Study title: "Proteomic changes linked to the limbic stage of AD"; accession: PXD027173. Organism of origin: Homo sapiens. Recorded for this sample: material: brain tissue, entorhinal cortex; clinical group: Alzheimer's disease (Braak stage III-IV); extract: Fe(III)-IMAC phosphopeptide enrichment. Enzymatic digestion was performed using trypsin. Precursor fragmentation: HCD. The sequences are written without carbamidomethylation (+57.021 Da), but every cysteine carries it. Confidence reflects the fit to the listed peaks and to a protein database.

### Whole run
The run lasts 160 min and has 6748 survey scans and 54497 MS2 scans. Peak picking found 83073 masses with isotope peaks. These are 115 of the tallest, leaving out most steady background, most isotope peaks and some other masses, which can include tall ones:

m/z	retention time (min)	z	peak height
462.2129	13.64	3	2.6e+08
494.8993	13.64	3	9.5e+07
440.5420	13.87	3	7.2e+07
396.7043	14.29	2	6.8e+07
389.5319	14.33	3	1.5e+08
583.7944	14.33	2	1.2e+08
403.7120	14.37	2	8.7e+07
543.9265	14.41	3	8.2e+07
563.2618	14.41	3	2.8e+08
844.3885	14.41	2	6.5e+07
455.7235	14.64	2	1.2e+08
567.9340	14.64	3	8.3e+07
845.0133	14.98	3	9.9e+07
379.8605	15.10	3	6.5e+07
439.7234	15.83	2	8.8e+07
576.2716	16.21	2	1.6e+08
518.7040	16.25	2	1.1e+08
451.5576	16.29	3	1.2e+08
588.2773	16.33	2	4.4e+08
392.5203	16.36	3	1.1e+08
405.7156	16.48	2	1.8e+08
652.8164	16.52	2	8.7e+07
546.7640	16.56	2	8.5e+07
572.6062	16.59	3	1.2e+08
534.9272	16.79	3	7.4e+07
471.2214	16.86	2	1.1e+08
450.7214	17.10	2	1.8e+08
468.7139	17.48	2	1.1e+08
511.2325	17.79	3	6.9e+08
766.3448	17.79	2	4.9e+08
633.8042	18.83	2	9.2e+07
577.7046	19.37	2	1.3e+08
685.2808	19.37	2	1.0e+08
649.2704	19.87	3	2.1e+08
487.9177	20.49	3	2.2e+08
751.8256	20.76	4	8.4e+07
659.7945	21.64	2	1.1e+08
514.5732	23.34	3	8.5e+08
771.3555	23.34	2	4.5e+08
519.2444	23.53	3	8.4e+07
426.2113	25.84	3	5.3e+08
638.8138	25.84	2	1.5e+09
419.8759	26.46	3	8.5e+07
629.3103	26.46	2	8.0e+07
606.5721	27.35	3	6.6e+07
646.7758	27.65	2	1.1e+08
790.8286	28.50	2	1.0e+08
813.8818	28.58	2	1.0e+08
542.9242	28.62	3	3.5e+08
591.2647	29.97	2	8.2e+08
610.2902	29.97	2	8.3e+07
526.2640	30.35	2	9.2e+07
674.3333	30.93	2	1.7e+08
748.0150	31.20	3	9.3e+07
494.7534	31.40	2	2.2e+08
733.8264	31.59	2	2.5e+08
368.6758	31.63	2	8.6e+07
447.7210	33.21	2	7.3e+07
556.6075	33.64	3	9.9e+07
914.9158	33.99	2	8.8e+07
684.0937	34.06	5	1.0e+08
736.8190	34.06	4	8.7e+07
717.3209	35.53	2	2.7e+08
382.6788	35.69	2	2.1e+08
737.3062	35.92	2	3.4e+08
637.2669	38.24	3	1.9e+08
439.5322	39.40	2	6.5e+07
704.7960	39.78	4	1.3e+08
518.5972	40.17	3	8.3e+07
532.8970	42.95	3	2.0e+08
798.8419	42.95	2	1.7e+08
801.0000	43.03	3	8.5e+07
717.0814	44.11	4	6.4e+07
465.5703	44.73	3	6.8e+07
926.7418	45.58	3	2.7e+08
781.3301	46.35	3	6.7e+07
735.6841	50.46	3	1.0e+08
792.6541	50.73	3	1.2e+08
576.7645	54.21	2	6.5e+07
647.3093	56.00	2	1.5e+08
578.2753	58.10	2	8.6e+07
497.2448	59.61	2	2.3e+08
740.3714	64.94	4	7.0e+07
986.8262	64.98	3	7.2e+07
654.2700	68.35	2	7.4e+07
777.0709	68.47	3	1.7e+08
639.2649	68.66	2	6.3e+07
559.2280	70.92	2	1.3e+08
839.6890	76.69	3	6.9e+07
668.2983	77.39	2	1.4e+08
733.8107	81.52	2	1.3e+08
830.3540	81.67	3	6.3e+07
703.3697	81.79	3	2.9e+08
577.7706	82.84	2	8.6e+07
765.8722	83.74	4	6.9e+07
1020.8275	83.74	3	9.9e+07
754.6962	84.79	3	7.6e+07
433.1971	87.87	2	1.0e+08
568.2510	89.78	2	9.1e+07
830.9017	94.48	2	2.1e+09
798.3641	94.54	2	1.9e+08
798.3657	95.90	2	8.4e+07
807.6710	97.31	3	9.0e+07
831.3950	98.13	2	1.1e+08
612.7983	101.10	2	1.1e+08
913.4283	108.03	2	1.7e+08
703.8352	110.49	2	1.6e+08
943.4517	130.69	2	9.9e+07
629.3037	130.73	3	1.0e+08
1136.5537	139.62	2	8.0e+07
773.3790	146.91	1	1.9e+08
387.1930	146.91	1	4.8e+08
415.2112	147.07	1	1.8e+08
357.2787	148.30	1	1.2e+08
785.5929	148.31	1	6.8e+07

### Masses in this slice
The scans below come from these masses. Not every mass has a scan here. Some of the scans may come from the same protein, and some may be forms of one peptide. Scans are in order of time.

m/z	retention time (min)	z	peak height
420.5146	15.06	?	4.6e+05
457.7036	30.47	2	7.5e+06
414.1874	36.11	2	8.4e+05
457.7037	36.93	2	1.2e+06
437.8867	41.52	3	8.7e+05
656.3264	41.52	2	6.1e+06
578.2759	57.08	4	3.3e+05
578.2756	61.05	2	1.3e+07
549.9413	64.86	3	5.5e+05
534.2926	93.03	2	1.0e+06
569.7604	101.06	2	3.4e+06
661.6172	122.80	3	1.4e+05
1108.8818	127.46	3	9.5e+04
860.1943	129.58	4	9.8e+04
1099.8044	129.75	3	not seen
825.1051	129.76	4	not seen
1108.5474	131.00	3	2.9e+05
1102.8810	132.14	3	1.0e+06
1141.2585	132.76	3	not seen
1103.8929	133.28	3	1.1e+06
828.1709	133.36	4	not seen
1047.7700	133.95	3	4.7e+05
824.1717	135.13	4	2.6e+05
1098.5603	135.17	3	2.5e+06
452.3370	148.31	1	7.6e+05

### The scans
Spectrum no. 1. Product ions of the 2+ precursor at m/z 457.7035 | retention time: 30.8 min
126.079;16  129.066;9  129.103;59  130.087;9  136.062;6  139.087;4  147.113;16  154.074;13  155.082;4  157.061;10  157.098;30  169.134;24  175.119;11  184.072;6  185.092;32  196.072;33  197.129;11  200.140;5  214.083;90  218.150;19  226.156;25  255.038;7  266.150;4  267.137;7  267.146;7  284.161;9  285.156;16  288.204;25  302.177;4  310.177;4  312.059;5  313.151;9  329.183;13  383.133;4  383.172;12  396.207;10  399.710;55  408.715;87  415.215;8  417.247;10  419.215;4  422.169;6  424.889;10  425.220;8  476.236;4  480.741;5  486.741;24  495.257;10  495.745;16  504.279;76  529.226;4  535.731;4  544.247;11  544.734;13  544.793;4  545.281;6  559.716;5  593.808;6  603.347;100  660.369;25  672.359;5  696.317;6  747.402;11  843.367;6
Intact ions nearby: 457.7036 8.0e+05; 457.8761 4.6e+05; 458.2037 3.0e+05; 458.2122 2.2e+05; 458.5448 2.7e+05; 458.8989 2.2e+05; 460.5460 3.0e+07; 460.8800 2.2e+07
Matched peaks:
175.119	y1
288.204	y2
417.247	y3
504.279	y4
603.347	y5
302.177	y5^2
660.369	y6
747.402	y7
255.038	b2
312.059	b3
157.061	b2-H3PO4
214.083	b3-H3PO4
313.151	b4-H3PO4
529.226	b6-H3PO4
408.715	parent-H3PO4^2
129.103	internal GV-CO
157.098	internal GV
Proposed sequence: S[Phospho]SGVSEIR
Conf.: 95%
Could also be: SS[Phospho]GVSEIR (confidence 5%)
The peaks do not settle the modification site.

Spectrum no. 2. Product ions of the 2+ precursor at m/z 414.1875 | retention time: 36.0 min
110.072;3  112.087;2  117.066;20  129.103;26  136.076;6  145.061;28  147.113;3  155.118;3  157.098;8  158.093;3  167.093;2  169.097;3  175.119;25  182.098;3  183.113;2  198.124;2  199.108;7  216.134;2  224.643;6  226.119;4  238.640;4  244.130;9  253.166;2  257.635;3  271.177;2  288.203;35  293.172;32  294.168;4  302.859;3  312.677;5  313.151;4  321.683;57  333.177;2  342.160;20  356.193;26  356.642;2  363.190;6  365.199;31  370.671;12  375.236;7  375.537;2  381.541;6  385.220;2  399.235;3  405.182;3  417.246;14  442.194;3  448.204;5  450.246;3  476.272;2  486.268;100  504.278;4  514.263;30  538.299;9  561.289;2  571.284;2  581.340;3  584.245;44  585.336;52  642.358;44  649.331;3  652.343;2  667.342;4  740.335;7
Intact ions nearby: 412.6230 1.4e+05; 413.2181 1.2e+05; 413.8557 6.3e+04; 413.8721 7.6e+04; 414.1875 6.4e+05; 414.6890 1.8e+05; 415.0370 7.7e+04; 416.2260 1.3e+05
Compared with scan 1, this peptide measures about 87.03 Da lighter. Shared peaks include scan 1's y1, y2 and y3.
Matched peaks:
175.119	y1
288.203	y2
417.246	y3
584.245	y4
342.160	y5^2
740.335	y6
370.671	y6^2
145.061	b2
244.130	b3
158.093	y1-NH3
271.177	y2-NH3
399.235	y3-H2O
486.268	y4-H3PO4
585.336	y5-H3PO4
293.172	y5-H3PO4^2
642.358	y6-H3PO4
321.683	y6-H3PO4^2
226.119	b3-H2O
313.151	b4-H3PO4
442.194	b5-H3PO4
117.066	a2
216.134	a3
365.199	parent-H3PO4^2
405.182	parent-H2O^2
129.103	internal GV-CO
157.098	internal GV
112.087	imm R-NH3
Proposed sequence: SGVS[Phospho]EIR
Conf.: 99%
Could also be: -

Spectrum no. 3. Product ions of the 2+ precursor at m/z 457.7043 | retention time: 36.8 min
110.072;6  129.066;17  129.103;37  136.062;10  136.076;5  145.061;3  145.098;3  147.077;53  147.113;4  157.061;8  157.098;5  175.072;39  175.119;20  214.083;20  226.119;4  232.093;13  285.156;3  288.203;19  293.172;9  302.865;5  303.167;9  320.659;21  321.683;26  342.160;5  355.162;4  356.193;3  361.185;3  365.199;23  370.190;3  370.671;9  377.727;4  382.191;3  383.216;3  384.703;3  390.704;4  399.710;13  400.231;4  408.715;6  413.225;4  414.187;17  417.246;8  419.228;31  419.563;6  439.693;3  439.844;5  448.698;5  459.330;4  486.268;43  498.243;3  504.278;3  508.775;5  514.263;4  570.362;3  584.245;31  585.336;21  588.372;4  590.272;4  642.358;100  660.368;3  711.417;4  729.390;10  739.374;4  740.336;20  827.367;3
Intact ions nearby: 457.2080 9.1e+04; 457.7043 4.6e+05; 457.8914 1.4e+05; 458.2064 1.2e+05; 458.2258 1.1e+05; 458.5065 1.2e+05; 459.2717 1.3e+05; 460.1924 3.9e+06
Same precursor as scan 1, but 6 min later. A modification may sit on another residue here, which would move the fragments between the two sites. The peaks in common include that scan's y1, y2 and y3.
Matched peaks:
175.119	y1
288.203	y2
417.246	y3
584.245	y4
342.160	y5^2
740.336	y6
370.671	y6^2
827.367	y7
414.187	y7^2
175.072	b2
232.093	b3
486.268	y4-H3PO4
585.336	y5-H3PO4
293.172	y5-H3PO4^2
642.358	y6-H3PO4
321.683	y6-H3PO4^2
729.390	y7-H3PO4
365.199	y7-H3PO4^2
157.061	b2-H2O
214.083	b3-H2O
147.077	a2
408.715	parent-H3PO4^2
448.698	parent-H2O^2
129.103	internal GV-CO
145.061	internal SG
157.098	internal GV
Proposed sequence: SSGVS[Phospho]EIR
Conf.: 99%
Could also be: -

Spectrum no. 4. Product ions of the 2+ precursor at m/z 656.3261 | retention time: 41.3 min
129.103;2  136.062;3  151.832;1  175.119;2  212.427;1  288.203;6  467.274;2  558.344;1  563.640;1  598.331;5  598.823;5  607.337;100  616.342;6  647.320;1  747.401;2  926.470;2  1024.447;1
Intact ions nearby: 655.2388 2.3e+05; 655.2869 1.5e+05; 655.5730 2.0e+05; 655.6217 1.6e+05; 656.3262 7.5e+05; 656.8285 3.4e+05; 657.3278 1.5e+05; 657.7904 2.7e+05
Against scan 1, this peptide measures about 397.25 Da heavier. Shared peaks include scan 1's y1, y2 and y7.
Matched peaks:
175.119	y1
288.203	y2
747.401	y7
1024.447	b9
467.274	b4-H3PO4
926.470	b9-H3PO4
607.337	parent-H3PO4^2
647.320	parent-H2O^2
Proposed sequence: RQLS[Phospho]SGVSEIR
Conf.: 75%
Could also be: -

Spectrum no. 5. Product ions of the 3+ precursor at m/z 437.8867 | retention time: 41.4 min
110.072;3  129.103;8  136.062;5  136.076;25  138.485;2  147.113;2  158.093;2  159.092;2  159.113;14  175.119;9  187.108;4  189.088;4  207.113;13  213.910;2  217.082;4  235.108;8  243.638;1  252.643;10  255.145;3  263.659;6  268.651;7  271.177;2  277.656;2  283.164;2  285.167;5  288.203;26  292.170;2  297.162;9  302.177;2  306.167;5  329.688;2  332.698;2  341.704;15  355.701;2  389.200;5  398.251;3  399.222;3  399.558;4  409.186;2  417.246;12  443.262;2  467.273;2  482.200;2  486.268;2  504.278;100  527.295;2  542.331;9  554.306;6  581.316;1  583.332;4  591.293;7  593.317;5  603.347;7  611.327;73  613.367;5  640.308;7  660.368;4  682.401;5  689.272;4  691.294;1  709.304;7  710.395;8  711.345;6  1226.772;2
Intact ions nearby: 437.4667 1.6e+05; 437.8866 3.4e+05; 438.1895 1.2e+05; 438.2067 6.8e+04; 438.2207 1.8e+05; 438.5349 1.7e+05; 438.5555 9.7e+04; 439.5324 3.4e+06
Against scan 3, this peptide measures about 397.24 Da heavier. The peaks in common include scan 3's y1, y2 and y3.
Matched peaks:
175.119	y1
288.203	y2
417.246	y3
504.278	y4
252.643	y4^2
603.347	y5
302.177	y5^2
660.368	y6
285.167	b2
398.251	b3
709.304	b6
158.093	y1-NH3
271.177	y2-NH3
486.268	y4-H2O
243.638	y4-H2O^2
467.273	b4-H3PO4
554.306	b5-H3PO4
277.656	b5-H3PO4^2
611.327	b6-H3PO4
691.294	b6-H2O
306.167	b6-H3PO4^2
710.395	b7-H3PO4
355.701	b7-H3PO4^2
159.113	internal VS-CO
187.108	internal VS
189.088	internal SE-CO
217.082	internal SE
Proposed sequence: RQLS[Phospho]SGVSEIR
Conf.: 85%
Could also be: RQLSS[Phospho]GVSEIR (confidence 10%)
The peaks do not settle the modification site.

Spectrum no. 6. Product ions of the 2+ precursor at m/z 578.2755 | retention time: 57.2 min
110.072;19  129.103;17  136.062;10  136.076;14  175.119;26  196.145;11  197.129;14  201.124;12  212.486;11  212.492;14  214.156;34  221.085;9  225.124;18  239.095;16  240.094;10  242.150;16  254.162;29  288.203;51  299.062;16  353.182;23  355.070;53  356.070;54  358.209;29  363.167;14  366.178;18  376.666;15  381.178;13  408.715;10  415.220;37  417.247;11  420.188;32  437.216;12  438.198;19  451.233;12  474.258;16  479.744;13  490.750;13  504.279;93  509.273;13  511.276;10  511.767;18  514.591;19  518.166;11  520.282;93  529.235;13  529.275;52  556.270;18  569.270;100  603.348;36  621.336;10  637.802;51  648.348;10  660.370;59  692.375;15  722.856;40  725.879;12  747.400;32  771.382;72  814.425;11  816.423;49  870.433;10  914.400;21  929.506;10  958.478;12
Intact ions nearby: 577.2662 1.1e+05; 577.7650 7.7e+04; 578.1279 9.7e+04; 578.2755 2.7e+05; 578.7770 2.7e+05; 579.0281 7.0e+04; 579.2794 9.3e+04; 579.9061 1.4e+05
Against scan 5, this peptide measures about 156.10 Da lighter. Recurring here: that scan's y1, y2, y3, y4, y5 and y6. Moved by the same mass: scan 5's b3 to 242.150 (b2 here).
Matched peaks:
175.119	y1
288.203	y2
417.247	y3
504.279	y4
603.348	y5
660.370	y6
747.400	y7
914.400	y8
242.150	b2
816.423	y8-H3PO4
408.715	y8-H3PO4^2
929.506	y9-H3PO4
225.124	b2-NH3
214.156	a2
569.270	parent-H2O^2
Proposed sequence: QLS[Phospho]SGVSEIR
Conf.: 95%
Could also be: -

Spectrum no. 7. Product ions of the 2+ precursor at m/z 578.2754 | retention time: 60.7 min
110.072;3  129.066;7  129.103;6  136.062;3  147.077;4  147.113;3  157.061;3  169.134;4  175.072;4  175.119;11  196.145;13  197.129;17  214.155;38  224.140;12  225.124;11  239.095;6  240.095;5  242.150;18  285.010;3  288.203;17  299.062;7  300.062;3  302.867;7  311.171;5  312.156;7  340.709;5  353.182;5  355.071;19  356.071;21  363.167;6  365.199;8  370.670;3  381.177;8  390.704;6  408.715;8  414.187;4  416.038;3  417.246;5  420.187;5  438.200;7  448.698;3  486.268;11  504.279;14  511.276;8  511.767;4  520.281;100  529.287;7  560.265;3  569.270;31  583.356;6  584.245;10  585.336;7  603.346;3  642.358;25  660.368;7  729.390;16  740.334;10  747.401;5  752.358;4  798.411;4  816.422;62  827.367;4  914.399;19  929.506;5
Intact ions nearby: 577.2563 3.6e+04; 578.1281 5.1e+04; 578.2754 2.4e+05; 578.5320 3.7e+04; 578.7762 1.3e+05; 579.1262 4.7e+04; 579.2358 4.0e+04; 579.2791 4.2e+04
Same precursor as scan 6, but 4 min later. A modification may sit on another residue here, which would move the fragments between the two sites. Recurring here: scan 6's b2, y1, y2, y3 and y8.
Matched peaks:
175.119	y1
288.203	y2
417.246	y3
584.245	y4
740.334	y6
370.670	y6^2
827.367	y7
414.187	y7^2
914.399	y8
242.150	b2
486.268	y4-H3PO4
585.336	y5-H3PO4
642.358	y6-H3PO4
729.390	y7-H3PO4
365.199	y7-H3PO4^2
816.422	y8-H3PO4
408.715	y8-H3PO4^2
448.698	y8-H2O^2
929.506	y9-H3PO4
224.140	b2-H2O
225.124	b2-NH3
311.171	b3-H2O
312.156	b3-NH3
214.155	a2
529.287	parent-H3PO4^2
569.270	parent-H2O^2
147.077	internal SS-CO
157.061	internal SS-H2O
175.072	internal SS
Proposed sequence: QLSSGVS[Phospho]EIR
Conf.: 95%
Could also be: -

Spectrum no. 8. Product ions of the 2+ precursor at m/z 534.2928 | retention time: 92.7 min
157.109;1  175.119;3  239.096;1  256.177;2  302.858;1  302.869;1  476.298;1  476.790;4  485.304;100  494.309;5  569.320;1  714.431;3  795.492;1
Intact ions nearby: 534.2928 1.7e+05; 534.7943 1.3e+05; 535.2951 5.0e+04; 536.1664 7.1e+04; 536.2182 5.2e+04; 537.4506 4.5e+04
Matched peaks:
175.119	y1
256.177	b2
157.109	y1-H2O
714.431	y6-H3PO4
569.320	b5-H3PO4
795.492	b7-H3PO4
485.304	parent-H3PO4^2
Proposed sequence: RVPFS[Phospho]LLR
Conf.: 90%
Could also be: -

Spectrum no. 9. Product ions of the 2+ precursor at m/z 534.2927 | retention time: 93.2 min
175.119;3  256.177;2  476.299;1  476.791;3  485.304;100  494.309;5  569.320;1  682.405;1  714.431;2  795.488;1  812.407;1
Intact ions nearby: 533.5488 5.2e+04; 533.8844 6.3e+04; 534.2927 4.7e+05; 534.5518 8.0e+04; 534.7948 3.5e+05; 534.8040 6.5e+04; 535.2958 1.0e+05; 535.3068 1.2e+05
Matched peaks:
175.119	y1
812.407	y6
256.177	b2
714.431	y6-H3PO4
569.320	b5-H3PO4
682.405	b6-H3PO4
795.488	b7-H3PO4
485.304	parent-H3PO4^2
Proposed sequence: RVPFS[Phospho]LLR
Conf.: 99%
Could also be: -

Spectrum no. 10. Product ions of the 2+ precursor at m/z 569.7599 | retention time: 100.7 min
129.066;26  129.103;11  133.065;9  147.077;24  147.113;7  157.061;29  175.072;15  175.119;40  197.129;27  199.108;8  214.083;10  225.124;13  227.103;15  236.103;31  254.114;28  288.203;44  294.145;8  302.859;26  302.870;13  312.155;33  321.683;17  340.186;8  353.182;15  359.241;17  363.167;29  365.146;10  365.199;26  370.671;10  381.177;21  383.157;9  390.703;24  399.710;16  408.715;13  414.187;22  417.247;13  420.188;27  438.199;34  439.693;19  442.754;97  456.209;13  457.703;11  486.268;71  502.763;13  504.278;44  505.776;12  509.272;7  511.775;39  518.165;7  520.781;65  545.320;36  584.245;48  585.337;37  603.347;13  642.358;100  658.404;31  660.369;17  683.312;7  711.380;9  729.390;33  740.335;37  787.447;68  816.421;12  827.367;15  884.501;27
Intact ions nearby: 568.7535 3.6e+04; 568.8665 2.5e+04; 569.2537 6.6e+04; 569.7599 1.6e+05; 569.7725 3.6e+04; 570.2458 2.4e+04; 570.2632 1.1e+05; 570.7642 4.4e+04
Compared with scan 7, this peptide measures about 17.03 Da lighter. Shared peaks include that scan's y1, y2, y3, y4, y6, y6^2, y7 and y7^2. Moved by the same mass: scan 7's b2 to 225.124.
Matched peaks:
175.119	y1
288.203	y2
417.247	y3
584.245	y4
683.312	y5
740.335	y6
370.671	y6^2
827.367	y7
414.187	y7^2
457.703	y8^2
225.124	b2
312.155	b3
456.209	b5
486.268	y4-H3PO4
585.337	y5-H3PO4
642.358	y6-H3PO4
321.683	y6-H3PO4^2
729.390	y7-H3PO4
365.199	y7-H3PO4^2
816.421	y8-H3PO4
408.715	y8-H3PO4^2
294.145	b3-H2O
381.177	b4-H2O
438.199	b5-H2O
197.129	a2
147.077	internal SS-CO
157.061	internal SS-H2O
175.072	internal SS
Proposed sequence: [Gln->pyro-Glu]-QLSSGVS[Phospho]EIR
Conf.: 99%
Could also be: -

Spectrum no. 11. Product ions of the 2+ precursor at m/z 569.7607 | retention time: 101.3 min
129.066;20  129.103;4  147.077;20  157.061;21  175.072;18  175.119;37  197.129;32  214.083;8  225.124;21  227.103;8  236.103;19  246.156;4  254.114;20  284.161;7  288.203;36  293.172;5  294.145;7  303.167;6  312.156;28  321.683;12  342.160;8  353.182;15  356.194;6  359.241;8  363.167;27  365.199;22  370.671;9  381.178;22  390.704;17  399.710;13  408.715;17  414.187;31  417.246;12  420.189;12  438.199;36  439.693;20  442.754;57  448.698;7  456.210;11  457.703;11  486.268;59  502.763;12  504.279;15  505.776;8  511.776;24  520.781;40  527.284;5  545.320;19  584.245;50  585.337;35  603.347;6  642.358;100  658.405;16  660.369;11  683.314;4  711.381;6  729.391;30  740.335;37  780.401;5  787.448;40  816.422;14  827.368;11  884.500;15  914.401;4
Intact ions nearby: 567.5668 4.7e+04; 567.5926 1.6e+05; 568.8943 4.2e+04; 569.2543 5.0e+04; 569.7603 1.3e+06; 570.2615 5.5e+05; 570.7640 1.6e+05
The same precursor as scan 10. Shared peaks include that scan's y3, y4, y5, y6, y6^2, y7, y7^2 and y8^2.
Matched peaks:
175.119	y1
288.203	y2
417.246	y3
584.245	y4
683.314	y5
342.160	y5^2
740.335	y6
370.671	y6^2
827.368	y7
414.187	y7^2
914.401	y8
457.703	y8^2
225.124	b2
312.156	b3
456.210	b5
486.268	y4-H3PO4
585.337	y5-H3PO4
293.172	y5-H3PO4^2
642.358	y6-H3PO4
321.683	y6-H3PO4^2
729.391	y7-H3PO4
365.199	y7-H3PO4^2
816.422	y8-H3PO4
408.715	y8-H3PO4^2
448.698	y8-H2O^2
294.145	b3-H2O
381.178	b4-H2O
438.199	b5-H2O
197.129	a2
284.161	a3
147.077	internal SS-CO
157.061	internal SS-H2O
175.072	internal SS
Proposed sequence: [Gln->pyro-Glu]-QLSSGVS[Phospho]EIR
Conf.: 99%
Could also be: -

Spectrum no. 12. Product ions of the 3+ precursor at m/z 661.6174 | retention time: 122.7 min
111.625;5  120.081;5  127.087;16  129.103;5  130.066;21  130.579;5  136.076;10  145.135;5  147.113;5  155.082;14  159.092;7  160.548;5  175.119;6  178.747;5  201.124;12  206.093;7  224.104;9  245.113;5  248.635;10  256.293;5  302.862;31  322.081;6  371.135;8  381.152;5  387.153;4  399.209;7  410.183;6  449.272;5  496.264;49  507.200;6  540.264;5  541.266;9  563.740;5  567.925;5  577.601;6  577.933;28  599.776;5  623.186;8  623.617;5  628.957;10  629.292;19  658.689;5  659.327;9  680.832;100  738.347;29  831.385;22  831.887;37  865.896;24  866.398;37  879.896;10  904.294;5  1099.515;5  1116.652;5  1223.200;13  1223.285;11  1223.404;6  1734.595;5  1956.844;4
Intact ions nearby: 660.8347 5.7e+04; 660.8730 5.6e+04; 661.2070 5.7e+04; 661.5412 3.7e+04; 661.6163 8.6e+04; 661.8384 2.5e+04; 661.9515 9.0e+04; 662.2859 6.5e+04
Matched peaks:
175.119	y1
399.209	y3
496.264	y4
248.635	y4^2
659.327	y5
680.832	y10^2
738.347	y11^2
831.385	y12^2
155.082	b2
322.081	b3
623.186	b5
1099.515	y8-NH3
865.896	y13-H3PO4^2
224.104	b3-H3PO4
410.183	b4-H3PO4
127.087	a2
628.957	parent-H3PO4^3
120.081	imm F
136.076	imm Y
159.092	imm W
629.292	parent-H3PO4^3 iso1
831.887	y12^2 iso1
866.398	y13-H3PO4^2 iso1
Proposed sequence: GPS[Phospho]WDPFRDWYPHSR
Conf.: 99%
Could also be: -

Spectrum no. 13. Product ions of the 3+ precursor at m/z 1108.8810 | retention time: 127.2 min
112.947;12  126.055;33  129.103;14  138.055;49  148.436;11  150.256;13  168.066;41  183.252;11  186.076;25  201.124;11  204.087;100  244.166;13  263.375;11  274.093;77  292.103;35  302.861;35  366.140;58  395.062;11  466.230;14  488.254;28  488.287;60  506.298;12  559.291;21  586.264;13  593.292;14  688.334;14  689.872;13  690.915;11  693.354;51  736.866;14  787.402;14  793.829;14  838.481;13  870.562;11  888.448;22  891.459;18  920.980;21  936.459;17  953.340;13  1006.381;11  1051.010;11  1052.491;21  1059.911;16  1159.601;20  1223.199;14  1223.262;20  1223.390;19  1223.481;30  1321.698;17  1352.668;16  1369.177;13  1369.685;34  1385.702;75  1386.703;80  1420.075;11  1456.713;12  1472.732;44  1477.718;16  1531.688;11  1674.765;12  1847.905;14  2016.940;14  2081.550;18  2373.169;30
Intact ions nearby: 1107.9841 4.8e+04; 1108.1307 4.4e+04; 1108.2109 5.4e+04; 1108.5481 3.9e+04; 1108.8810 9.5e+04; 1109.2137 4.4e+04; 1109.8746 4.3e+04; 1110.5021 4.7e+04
Matched peaks:
244.166	y2
488.254	y4
559.291	y5
688.334	y6
787.402	y7
888.448	y8
1159.601	y11
1385.702	y13
693.354	y13^2
1472.732	y14
736.866	y14^2
1369.177	y27^2
586.264	b4
936.459	b8
129.103	y1-H2O
1321.698	y13-CH4SO
488.287	b4-H3PO4
838.481	b8-H3PO4
689.872	b13-H3PO4^2
466.230	internal PPGVD
1369.685	y27^2 iso1
1386.703	y13 iso1
Proposed sequence: KYT[Phospho]LPPGVDPTQVSSSLSPEGTLTVEAPM[Oxidation]PK as its M+2 isotope
Conf.: 90%
Could also be: -

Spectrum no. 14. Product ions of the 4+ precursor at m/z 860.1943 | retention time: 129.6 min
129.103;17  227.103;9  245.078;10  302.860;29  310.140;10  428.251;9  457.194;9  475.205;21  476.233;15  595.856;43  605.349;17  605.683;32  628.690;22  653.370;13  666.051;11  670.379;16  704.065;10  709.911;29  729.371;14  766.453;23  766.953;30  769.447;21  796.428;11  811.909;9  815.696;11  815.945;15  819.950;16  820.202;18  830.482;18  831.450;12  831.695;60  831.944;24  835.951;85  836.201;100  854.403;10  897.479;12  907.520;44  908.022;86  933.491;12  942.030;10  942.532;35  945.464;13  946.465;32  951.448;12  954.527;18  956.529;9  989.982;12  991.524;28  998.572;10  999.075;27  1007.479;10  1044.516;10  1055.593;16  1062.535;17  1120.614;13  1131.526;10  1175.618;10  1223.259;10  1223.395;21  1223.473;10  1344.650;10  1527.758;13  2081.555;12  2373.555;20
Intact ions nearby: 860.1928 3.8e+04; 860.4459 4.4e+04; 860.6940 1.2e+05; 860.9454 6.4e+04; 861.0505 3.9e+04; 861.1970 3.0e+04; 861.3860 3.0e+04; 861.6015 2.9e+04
Matched peaks:
595.856	y10^2
653.370	y11^2
709.911	y12^2
766.453	y13^2
830.482	y14^2
907.520	y16^2
605.349	y16^3
428.251	b4
670.379	b6
769.447	b7
954.527	b9
1344.650	b12
729.371	b13^2
942.030	y17-H3PO4^2
998.572	y18-H3PO4^2
1055.593	y19-H3PO4^2
605.683	y16^3 iso1
766.953	y13^2 iso1
908.022	y16^2 iso1
Proposed sequence: KIGELEVGQM[Oxidation]ENIS[Phospho]PGQIIDEPIRPVNIPR
Conf.: 90%
Could also be: -

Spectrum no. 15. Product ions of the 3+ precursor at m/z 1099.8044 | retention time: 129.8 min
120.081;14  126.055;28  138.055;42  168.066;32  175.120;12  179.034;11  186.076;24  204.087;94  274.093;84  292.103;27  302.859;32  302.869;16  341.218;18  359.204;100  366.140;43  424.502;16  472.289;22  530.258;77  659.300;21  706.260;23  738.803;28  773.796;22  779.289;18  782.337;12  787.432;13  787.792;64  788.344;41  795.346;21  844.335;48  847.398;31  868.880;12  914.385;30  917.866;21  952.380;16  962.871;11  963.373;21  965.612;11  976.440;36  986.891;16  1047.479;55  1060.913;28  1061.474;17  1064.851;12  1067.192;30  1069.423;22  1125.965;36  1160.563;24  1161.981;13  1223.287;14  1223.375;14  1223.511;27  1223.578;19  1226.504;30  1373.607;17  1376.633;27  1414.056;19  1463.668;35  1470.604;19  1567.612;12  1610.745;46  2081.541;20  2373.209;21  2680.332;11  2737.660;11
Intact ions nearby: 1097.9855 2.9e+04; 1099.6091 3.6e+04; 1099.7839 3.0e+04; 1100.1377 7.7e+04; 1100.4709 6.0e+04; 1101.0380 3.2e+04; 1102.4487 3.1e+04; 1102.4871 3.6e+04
Matched peaks:
175.120	y1
359.204	y3
472.289	y4
847.398	y7
976.440	y8
1047.479	y9
1160.563	y10
1376.633	y12
1463.668	y13
1610.745	y14
706.260	b12^2
787.792	b13^2
844.335	b14^2
917.866	b15^2
1069.423	b18^2
1125.965	b19^2
738.803	b13-H3PO4^2
795.346	b14-H3PO4^2
868.880	b15-H3PO4^2
952.380	b16-H2O^2
1060.913	b18-NH3^2
120.081	imm F
Proposed sequence: RTDS[Phospho]THSSNESEYIFSSEIAEMEDIPSR
Conf.: 25%
Could also be: RTDSTHS[Phospho]SNESEYIFSSEIAEMEDIPSR (confidence 20%); RTDST[Phospho]HSSNESEYIFSSEIAEMEDIPSR (confidence 15%); RTDSTHSS[Phospho]NESEYIFSSEIAEMEDIPSR (confidence 10%)
The peaks do not settle the modification site.

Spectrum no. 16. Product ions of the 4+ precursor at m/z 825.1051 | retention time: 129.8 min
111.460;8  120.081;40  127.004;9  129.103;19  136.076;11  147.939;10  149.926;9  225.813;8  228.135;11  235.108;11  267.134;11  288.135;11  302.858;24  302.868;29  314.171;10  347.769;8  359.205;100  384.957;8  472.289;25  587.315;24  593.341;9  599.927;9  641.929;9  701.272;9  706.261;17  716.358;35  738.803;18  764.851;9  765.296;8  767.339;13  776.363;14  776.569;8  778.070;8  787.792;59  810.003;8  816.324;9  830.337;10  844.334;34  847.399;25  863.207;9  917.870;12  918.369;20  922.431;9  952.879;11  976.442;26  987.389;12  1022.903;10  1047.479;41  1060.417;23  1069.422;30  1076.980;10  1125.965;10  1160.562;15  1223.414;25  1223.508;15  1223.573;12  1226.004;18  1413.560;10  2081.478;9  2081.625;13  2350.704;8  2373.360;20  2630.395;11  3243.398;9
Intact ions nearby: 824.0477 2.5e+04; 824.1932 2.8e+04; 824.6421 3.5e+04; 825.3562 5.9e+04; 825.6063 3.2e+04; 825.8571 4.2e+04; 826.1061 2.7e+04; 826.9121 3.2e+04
Matched peaks:
359.205	y3
472.289	y4
587.315	y5
716.358	y6
847.399	y7
976.442	y8
1047.479	y9
1160.562	y10
706.261	b12^2
787.792	b13^2
844.334	b14^2
917.870	b15^2
1069.422	b18^2
1125.965	b19^2
1226.004	b21^2
1413.560	b24^2
228.135	y4-NH3^2
767.339	b7-H3PO4
738.803	b13-H3PO4^2
952.879	b16-NH3^2
1060.417	b18-H2O^2
1076.980	b19-H3PO4^2
235.108	internal FS
314.171	internal EIA
120.081	imm F
136.076	imm Y
918.369	b15^2 iso1
Proposed sequence: RTDS[Phospho]THSSNESEYIFSSEIAEMEDIPSR
Conf.: 25%
Could also be: RTDSTHSS[Phospho]NESEYIFSSEIAEMEDIPSR (confidence 15%); RTDSTHS[Phospho]SNESEYIFSSEIAEMEDIPSR (confidence 15%); RT[Phospho]DSTHSSNESEYIFSSEIAEMEDIPSR (confidence 10%)
The peaks do not settle the modification site.

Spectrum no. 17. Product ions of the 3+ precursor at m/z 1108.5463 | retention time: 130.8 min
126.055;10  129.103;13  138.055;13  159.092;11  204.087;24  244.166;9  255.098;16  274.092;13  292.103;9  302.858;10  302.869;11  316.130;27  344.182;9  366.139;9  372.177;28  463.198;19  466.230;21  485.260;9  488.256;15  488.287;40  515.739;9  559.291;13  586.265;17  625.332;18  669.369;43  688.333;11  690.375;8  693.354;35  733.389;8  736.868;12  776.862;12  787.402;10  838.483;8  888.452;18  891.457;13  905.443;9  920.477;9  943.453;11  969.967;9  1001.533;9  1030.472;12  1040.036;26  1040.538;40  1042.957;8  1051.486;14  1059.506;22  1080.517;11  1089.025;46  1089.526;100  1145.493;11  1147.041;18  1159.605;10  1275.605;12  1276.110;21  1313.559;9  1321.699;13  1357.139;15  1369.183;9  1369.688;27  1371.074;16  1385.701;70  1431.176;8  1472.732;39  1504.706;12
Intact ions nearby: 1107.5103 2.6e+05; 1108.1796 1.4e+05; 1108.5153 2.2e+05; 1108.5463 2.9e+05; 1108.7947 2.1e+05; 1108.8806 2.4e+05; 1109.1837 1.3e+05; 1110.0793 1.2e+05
Matched peaks:
244.166	y2
488.256	y4
559.291	y5
688.333	y6
787.402	y7
888.452	y8
1001.533	y9
1159.605	y11
1385.701	y13
693.354	y13^2
1472.732	y14
736.868	y14^2
1369.183	y27^2
586.265	b4
1051.486	b9
129.103	y1-H2O
1321.699	y13-CH4SO
488.287	b4-H3PO4
838.483	b8-H3PO4
733.389	b14-H3PO4^2
920.477	b18-H3PO4^2
466.230	internal PPGVD
1369.688	y27^2 iso1
Proposed sequence: KYT[Phospho]LPPGVDPTQVSSSLSPEGTLTVEAPM[Oxidation]PK as its M+1 isotope
Conf.: 90%
Could also be: -

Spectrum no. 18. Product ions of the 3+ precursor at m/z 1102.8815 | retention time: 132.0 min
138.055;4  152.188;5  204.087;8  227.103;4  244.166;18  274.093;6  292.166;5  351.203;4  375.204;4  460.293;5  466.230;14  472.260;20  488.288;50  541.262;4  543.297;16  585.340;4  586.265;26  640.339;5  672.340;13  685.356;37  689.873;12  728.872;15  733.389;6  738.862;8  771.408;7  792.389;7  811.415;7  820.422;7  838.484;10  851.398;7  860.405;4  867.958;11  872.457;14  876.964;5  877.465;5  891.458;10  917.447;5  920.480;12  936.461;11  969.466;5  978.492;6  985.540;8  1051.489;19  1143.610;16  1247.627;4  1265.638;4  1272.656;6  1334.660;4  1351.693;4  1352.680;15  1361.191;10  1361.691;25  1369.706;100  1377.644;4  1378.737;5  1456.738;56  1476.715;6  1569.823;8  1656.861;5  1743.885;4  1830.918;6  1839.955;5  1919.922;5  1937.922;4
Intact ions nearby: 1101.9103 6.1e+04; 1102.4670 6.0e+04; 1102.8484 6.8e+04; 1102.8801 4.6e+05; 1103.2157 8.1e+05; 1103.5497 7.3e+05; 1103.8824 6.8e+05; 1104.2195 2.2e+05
Matched peaks:
244.166	y2
375.204	y3
472.260	y4
543.297	y5
672.340	y6
771.408	y7
872.457	y8
985.540	y9
1143.610	y11
1272.656	y12
1369.706	y13
685.356	y13^2
1456.738	y14
728.872	y14^2
1569.823	y15
1656.861	y16
1743.885	y17
1830.918	y18
1361.191	y27^2
292.166	b2
586.265	b4
936.461	b8
1051.489	b9
1377.644	b12
1476.715	b13
738.862	b13^2
1937.922	b18
969.466	b18^2
1351.693	y13-H2O
1352.680	y13-NH3
488.288	b4-H3PO4
585.340	b5-H3PO4
838.484	b8-H3PO4
640.339	b12-H3PO4^2
1378.737	b13-H3PO4
689.873	b13-H3PO4^2
733.389	b14-H3PO4^2
820.422	b16-H3PO4^2
860.405	b16-H2O^2
876.964	b17-H3PO4^2
917.447	b17-NH3^2
1839.955	b18-H3PO4
1919.922	b18-H2O
920.480	b18-H3PO4^2
227.103	internal PE
351.203	internal PPGV
466.230	internal PPGVD
877.465	b17-H3PO4^2 iso1
1361.691	y27^2 iso1
Proposed sequence: KYT[Phospho]LPPGVDPTQVSSSLSPEGTLTVEAPMPK
Conf.: 99%
Could also be: -

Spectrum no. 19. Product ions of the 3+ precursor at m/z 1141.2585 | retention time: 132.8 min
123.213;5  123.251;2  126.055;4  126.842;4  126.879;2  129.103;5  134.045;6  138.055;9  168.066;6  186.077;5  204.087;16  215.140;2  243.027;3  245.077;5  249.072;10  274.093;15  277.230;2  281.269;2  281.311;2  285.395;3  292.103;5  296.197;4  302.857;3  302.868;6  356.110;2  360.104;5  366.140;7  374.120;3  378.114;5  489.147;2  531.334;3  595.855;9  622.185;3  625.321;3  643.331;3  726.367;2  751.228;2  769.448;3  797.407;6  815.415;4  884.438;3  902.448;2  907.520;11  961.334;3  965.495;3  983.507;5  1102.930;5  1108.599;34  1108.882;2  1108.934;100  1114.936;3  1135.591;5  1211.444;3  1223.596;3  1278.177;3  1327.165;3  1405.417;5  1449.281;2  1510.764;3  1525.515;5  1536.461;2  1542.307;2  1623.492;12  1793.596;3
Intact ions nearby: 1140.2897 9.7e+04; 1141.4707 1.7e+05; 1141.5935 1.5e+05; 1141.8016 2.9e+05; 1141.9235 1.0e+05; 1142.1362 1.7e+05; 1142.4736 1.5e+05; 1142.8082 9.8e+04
Compared with scan 14, this peptide measures about 15.99 Da lighter. Shared peaks include scan 14's b7, y10^2 and y16^2.
Matched peaks:
531.334	y9^2
595.855	y10^2
907.520	y16^2
1327.165	y23^2
769.448	b7
1278.177	y23-H3PO4^2
1510.764	b14-H3PO4
1108.599	parent-H3PO4^3
1135.591	parent-NH3^3
1108.934	parent-H3PO4^3 iso1
Proposed sequence: KIGELEVGQMENIS[Phospho]PGQIIDEPIRPVNIPR
Conf.: 60%
Could also be: -

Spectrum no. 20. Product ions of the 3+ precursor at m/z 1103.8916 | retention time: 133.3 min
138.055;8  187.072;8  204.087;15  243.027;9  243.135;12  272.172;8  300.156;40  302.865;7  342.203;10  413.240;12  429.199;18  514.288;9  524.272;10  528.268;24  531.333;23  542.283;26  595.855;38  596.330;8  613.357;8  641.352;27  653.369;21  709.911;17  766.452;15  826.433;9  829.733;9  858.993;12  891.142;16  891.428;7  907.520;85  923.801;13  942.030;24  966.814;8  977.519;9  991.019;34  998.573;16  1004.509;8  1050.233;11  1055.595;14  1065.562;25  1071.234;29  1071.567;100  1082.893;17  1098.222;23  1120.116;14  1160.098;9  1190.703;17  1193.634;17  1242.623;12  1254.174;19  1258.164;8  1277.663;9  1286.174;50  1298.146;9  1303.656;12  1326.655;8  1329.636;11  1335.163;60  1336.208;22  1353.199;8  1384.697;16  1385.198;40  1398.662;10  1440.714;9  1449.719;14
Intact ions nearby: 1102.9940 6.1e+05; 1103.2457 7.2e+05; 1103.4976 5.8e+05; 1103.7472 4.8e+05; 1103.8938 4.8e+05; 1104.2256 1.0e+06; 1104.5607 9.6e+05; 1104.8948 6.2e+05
Relative to scan 14, the neutral mass is about 128.10 Da lighter. Shared peaks include scan 14's y10^2, y11^2, y12^2, y13^2 and y16^2. Moved by the same mass: that scan's b4 to 300.156 (b3 here), b6 to 542.283 (b5 here), b7 to 641.352 (b6 here), b9 to 826.433 (b8 here).
Matched peaks:
272.172	y2
531.333	y9^2
1190.703	y10
595.855	y10^2
653.369	y11^2
709.911	y12^2
766.452	y13^2
858.993	y15^2
907.520	y16^2
991.019	y17^2
1242.623	y21^2
1335.163	y23^2
1384.697	y24^2
300.156	b3
413.240	b4
542.283	b5
641.352	b6
826.433	b8
1329.636	b12
942.030	y17-H3PO4^2
998.573	y18-H3PO4^2
1055.595	y19-H3PO4^2
1120.116	y20-H3PO4^2
1160.098	y20-H2O^2
1193.634	y21-H3PO4^2
1298.146	y22-NH3^2
1286.174	y23-H3PO4^2
1326.655	y23-NH3^2
1440.714	y25-NH3^2
524.272	b5-H2O
1398.662	b13-H3PO4
514.288	a5
613.357	a6
1071.234	parent-H3PO4^3
1098.222	parent-NH3^3
187.072	internal GE
243.135	internal EL
342.203	internal LEV
429.199	internal GELE
1071.567	parent-H3PO4^3 iso1
1385.198	y24^2 iso1
Proposed sequence: IGELEVGQM[Oxidation]ENIS[Phospho]PGQIIDEPIRPVNIPR
Conf.: 99%
Could also be: -

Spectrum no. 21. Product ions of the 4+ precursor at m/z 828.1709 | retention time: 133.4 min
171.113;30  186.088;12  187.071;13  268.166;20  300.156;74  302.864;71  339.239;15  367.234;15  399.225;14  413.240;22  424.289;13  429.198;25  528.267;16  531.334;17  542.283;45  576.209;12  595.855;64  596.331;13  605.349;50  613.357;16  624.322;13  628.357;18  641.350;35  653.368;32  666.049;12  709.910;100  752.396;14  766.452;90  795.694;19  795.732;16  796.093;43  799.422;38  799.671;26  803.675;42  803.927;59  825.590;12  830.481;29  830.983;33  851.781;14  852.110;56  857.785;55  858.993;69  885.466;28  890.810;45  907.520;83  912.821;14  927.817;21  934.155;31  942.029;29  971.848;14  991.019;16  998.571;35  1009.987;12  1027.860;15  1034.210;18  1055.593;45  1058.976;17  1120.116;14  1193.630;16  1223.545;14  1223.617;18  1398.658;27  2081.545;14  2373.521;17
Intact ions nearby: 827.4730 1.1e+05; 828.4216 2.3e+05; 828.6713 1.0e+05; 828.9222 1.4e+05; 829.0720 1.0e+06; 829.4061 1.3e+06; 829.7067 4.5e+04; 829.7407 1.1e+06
Same neutral mass as scan 20, at another charge and at about the same time. Shared peaks include that scan's y9^2, y10^2, y11^2, y12^2, y13^2, y15^2, y16^2 and y17^2.
Matched peaks:
531.334	y9^2
595.855	y10^2
653.368	y11^2
709.910	y12^2
766.452	y13^2
830.481	y14^2
858.993	y15^2
907.520	y16^2
605.349	y16^3
991.019	y17^2
171.113	b2
300.156	b3
413.240	b4
542.283	b5
641.350	b6
942.029	y17-H3PO4^2
998.571	y18-H3PO4^2
1055.593	y19-H3PO4^2
1120.116	y20-H3PO4^2
1193.630	y21-H3PO4^2
1398.658	b13-H3PO4
613.357	a6
803.675	parent-H3PO4^4
186.088	internal GQ
187.071	internal GE
399.225	internal LEVG
429.198	internal GELE
803.927	parent-H3PO4^4 iso1
830.983	y14^2 iso1
Proposed sequence: IGELEVGQM[Oxidation]ENIS[Phospho]PGQIIDEPIRPVNIPR
Conf.: 99%
Could also be: -

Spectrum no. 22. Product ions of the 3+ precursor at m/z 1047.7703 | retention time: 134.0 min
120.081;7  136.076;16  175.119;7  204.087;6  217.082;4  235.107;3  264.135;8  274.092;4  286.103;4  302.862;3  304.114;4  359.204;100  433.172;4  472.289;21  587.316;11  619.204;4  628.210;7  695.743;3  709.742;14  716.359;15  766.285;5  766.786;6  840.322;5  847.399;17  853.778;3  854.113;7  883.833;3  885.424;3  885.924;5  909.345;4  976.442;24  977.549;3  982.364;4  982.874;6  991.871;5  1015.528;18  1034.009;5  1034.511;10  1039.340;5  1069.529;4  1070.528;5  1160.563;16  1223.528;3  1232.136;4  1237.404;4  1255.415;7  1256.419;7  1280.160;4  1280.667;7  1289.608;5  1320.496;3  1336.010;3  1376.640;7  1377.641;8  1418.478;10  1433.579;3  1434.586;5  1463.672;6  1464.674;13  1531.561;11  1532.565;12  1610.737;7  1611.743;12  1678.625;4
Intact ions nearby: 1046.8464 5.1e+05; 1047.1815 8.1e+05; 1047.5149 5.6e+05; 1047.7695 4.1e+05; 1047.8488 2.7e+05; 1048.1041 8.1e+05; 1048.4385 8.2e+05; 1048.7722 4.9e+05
Matched peaks:
175.119	y1
359.204	y3
472.289	y4
587.316	y5
716.359	y6
847.399	y7
976.442	y8
1160.563	y10
1289.608	y11
1376.640	y12
1463.672	y13
1610.737	y14
217.082	b2
304.114	b3
1039.340	b9
1255.415	b11
628.210	b11^2
1418.478	b12
709.742	b12^2
1531.561	b13
766.285	b13^2
1678.625	b14
286.103	b3-H2O
1237.404	b11-H2O
619.204	b11-H2O^2
1320.496	b12-H3PO4
1433.579	b13-H3PO4
982.364	b17-H2O^2
235.107	internal FS
120.081	imm F
136.076	imm Y
766.786	b13^2 iso1
982.874	b17-H2O^2 iso1
1256.419	b11 iso1
1377.641	y12 iso1
1434.586	b13-H3PO4 iso1
1532.565	b13 iso1
1611.743	y14 iso1
Proposed sequence: TDSTHS[Phospho]SNESEYIFSSEIAEMEDIPSR
Conf.: 45%
Could also be: TDSTHSS[Phospho]NESEYIFSSEIAEMEDIPSR (confidence 30%); TDST[Phospho]HSSNESEYIFSSEIAEMEDIPSR (confidence 15%); TDS[Phospho]THSSNESEYIFSSEIAEMEDIPSR (confidence 5%)
The peaks do not settle the modification site.

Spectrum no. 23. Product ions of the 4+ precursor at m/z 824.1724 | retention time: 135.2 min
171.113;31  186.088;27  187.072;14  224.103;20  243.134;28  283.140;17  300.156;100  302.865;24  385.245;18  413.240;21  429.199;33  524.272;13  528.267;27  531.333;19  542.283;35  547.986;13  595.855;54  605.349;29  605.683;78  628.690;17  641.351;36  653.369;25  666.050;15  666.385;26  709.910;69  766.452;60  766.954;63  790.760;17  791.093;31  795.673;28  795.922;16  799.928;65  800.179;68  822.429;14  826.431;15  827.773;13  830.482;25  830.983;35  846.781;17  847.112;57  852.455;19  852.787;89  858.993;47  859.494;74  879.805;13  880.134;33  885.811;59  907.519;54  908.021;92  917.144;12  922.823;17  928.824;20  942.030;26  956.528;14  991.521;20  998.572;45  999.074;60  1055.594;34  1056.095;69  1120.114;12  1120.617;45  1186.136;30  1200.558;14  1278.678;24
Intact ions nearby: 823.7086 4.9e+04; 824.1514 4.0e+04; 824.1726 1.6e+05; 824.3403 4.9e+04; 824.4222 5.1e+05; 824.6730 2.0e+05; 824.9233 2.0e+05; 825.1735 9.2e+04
Against scan 20, this peptide measures about 15.99 Da lighter. Shared peaks include that scan's b8, y9^2, y10^2, y11^2, y12^2, y13^2, y15^2 and y16^2.
Matched peaks:
531.333	y9^2
595.855	y10^2
653.369	y11^2
709.910	y12^2
766.452	y13^2
830.482	y14^2
858.993	y15^2
907.519	y16^2
605.349	y16^3
171.113	b2
300.156	b3
413.240	b4
542.283	b5
641.351	b6
826.431	b8
1200.558	b11
942.030	y17-H3PO4^2
998.572	y18-H3PO4^2
1055.594	y19-H3PO4^2
1120.114	y20-H3PO4^2
524.272	b5-H2O
385.245	a4
283.140	internal PGQ
429.199	internal GELE
766.954	y13^2 iso1
830.983	y14^2 iso1
859.494	y15^2 iso1
908.021	y16^2 iso1
999.074	y18-H3PO4^2 iso1
1056.095	y19-H3PO4^2 iso1
Proposed sequence: IGELEVGQMENIS[Phospho]PGQIIDEPIRPVNIPR
Conf.: 99%
Could also be: -

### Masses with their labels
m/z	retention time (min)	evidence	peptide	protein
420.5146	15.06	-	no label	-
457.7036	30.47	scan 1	S[Phospho]SGVSEIR (site uncertain)	HSPB1
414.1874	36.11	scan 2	SGVS[Phospho]EIR	HSPB1
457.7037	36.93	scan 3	SSGVS[Phospho]EIR	HSPB1
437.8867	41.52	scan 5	RQLS[Phospho]SGVSEIR (site uncertain)	HSPB1
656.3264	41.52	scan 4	RQLS[Phospho]SGVSEIR (uncertain)	HSPB1, if the peptide is right
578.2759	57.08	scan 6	QLS[Phospho]SGVSEIR	HSPB1
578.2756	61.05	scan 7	QLSSGVS[Phospho]EIR	HSPB1
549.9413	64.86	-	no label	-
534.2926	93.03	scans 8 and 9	RVPFS[Phospho]LLR	HSPB1
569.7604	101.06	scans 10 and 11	[Gln->pyro-Glu]-QLSSGVS[Phospho]EIR	HSPB1
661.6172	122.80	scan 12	GPS[Phospho]WDPFRDWYPHSR	HSPB1
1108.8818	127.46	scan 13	KYT[Phospho]LPPGVDPTQVSSSLSPEGTLTVEAPM[Oxidation]PK as its M+2 isotope	HSPB1
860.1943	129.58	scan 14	KIGELEVGQM[Oxidation]ENIS[Phospho]PGQIIDEPIRPVNIPR	MYO5A
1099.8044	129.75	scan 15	RTDS[Phospho]THSSNESEYIFSSEIAEMEDIPSR (only a guess)	MYO5A, if the peptide is right
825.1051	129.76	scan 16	RTDS[Phospho]THSSNESEYIFSSEIAEMEDIPSR (only a guess)	MYO5A, if the peptide is right
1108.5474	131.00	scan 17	KYT[Phospho]LPPGVDPTQVSSSLSPEGTLTVEAPM[Oxidation]PK as its M+1 isotope	HSPB1
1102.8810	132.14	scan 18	KYT[Phospho]LPPGVDPTQVSSSLSPEGTLTVEAPMPK	HSPB1
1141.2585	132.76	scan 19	KIGELEVGQMENIS[Phospho]PGQIIDEPIRPVNIPR (uncertain)	MYO5A, if the peptide is right
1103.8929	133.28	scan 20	IGELEVGQM[Oxidation]ENIS[Phospho]PGQIIDEPIRPVNIPR	MYO5A
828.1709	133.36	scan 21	IGELEVGQM[Oxidation]ENIS[Phospho]PGQIIDEPIRPVNIPR	MYO5A
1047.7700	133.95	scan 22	TDSTHS[Phospho]SNESEYIFSSEIAEMEDIPSR (site uncertain)	MYO5A
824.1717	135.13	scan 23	IGELEVGQMENIS[Phospho]PGQIIDEPIRPVNIPR	MYO5A
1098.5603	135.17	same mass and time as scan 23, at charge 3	IGELEVGQMENIS[Phospho]PGQIIDEPIRPVNIPR	MYO5A
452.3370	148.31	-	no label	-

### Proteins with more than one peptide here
- Scans 1, 2, 3, 5, 6, 7, 8, 9, 10, 11, 12, 13, 17 and 18: 7 peptides of Heat shock protein beta-1 (HSPB1, P04792). These scans cover residues 5-27, 79-89 and 141-171 of its 205 residues. Scan 4 may belong here too.
- Scans 14, 20, 21, 22 and 23: 3 peptides of Unconventional myosin-Va (MYO5A, Q9Y4I1). These scans cover residues 1113-1139 and 1439-1468 of its 1855 residues. Scans 15, 16 and 19 may belong here too.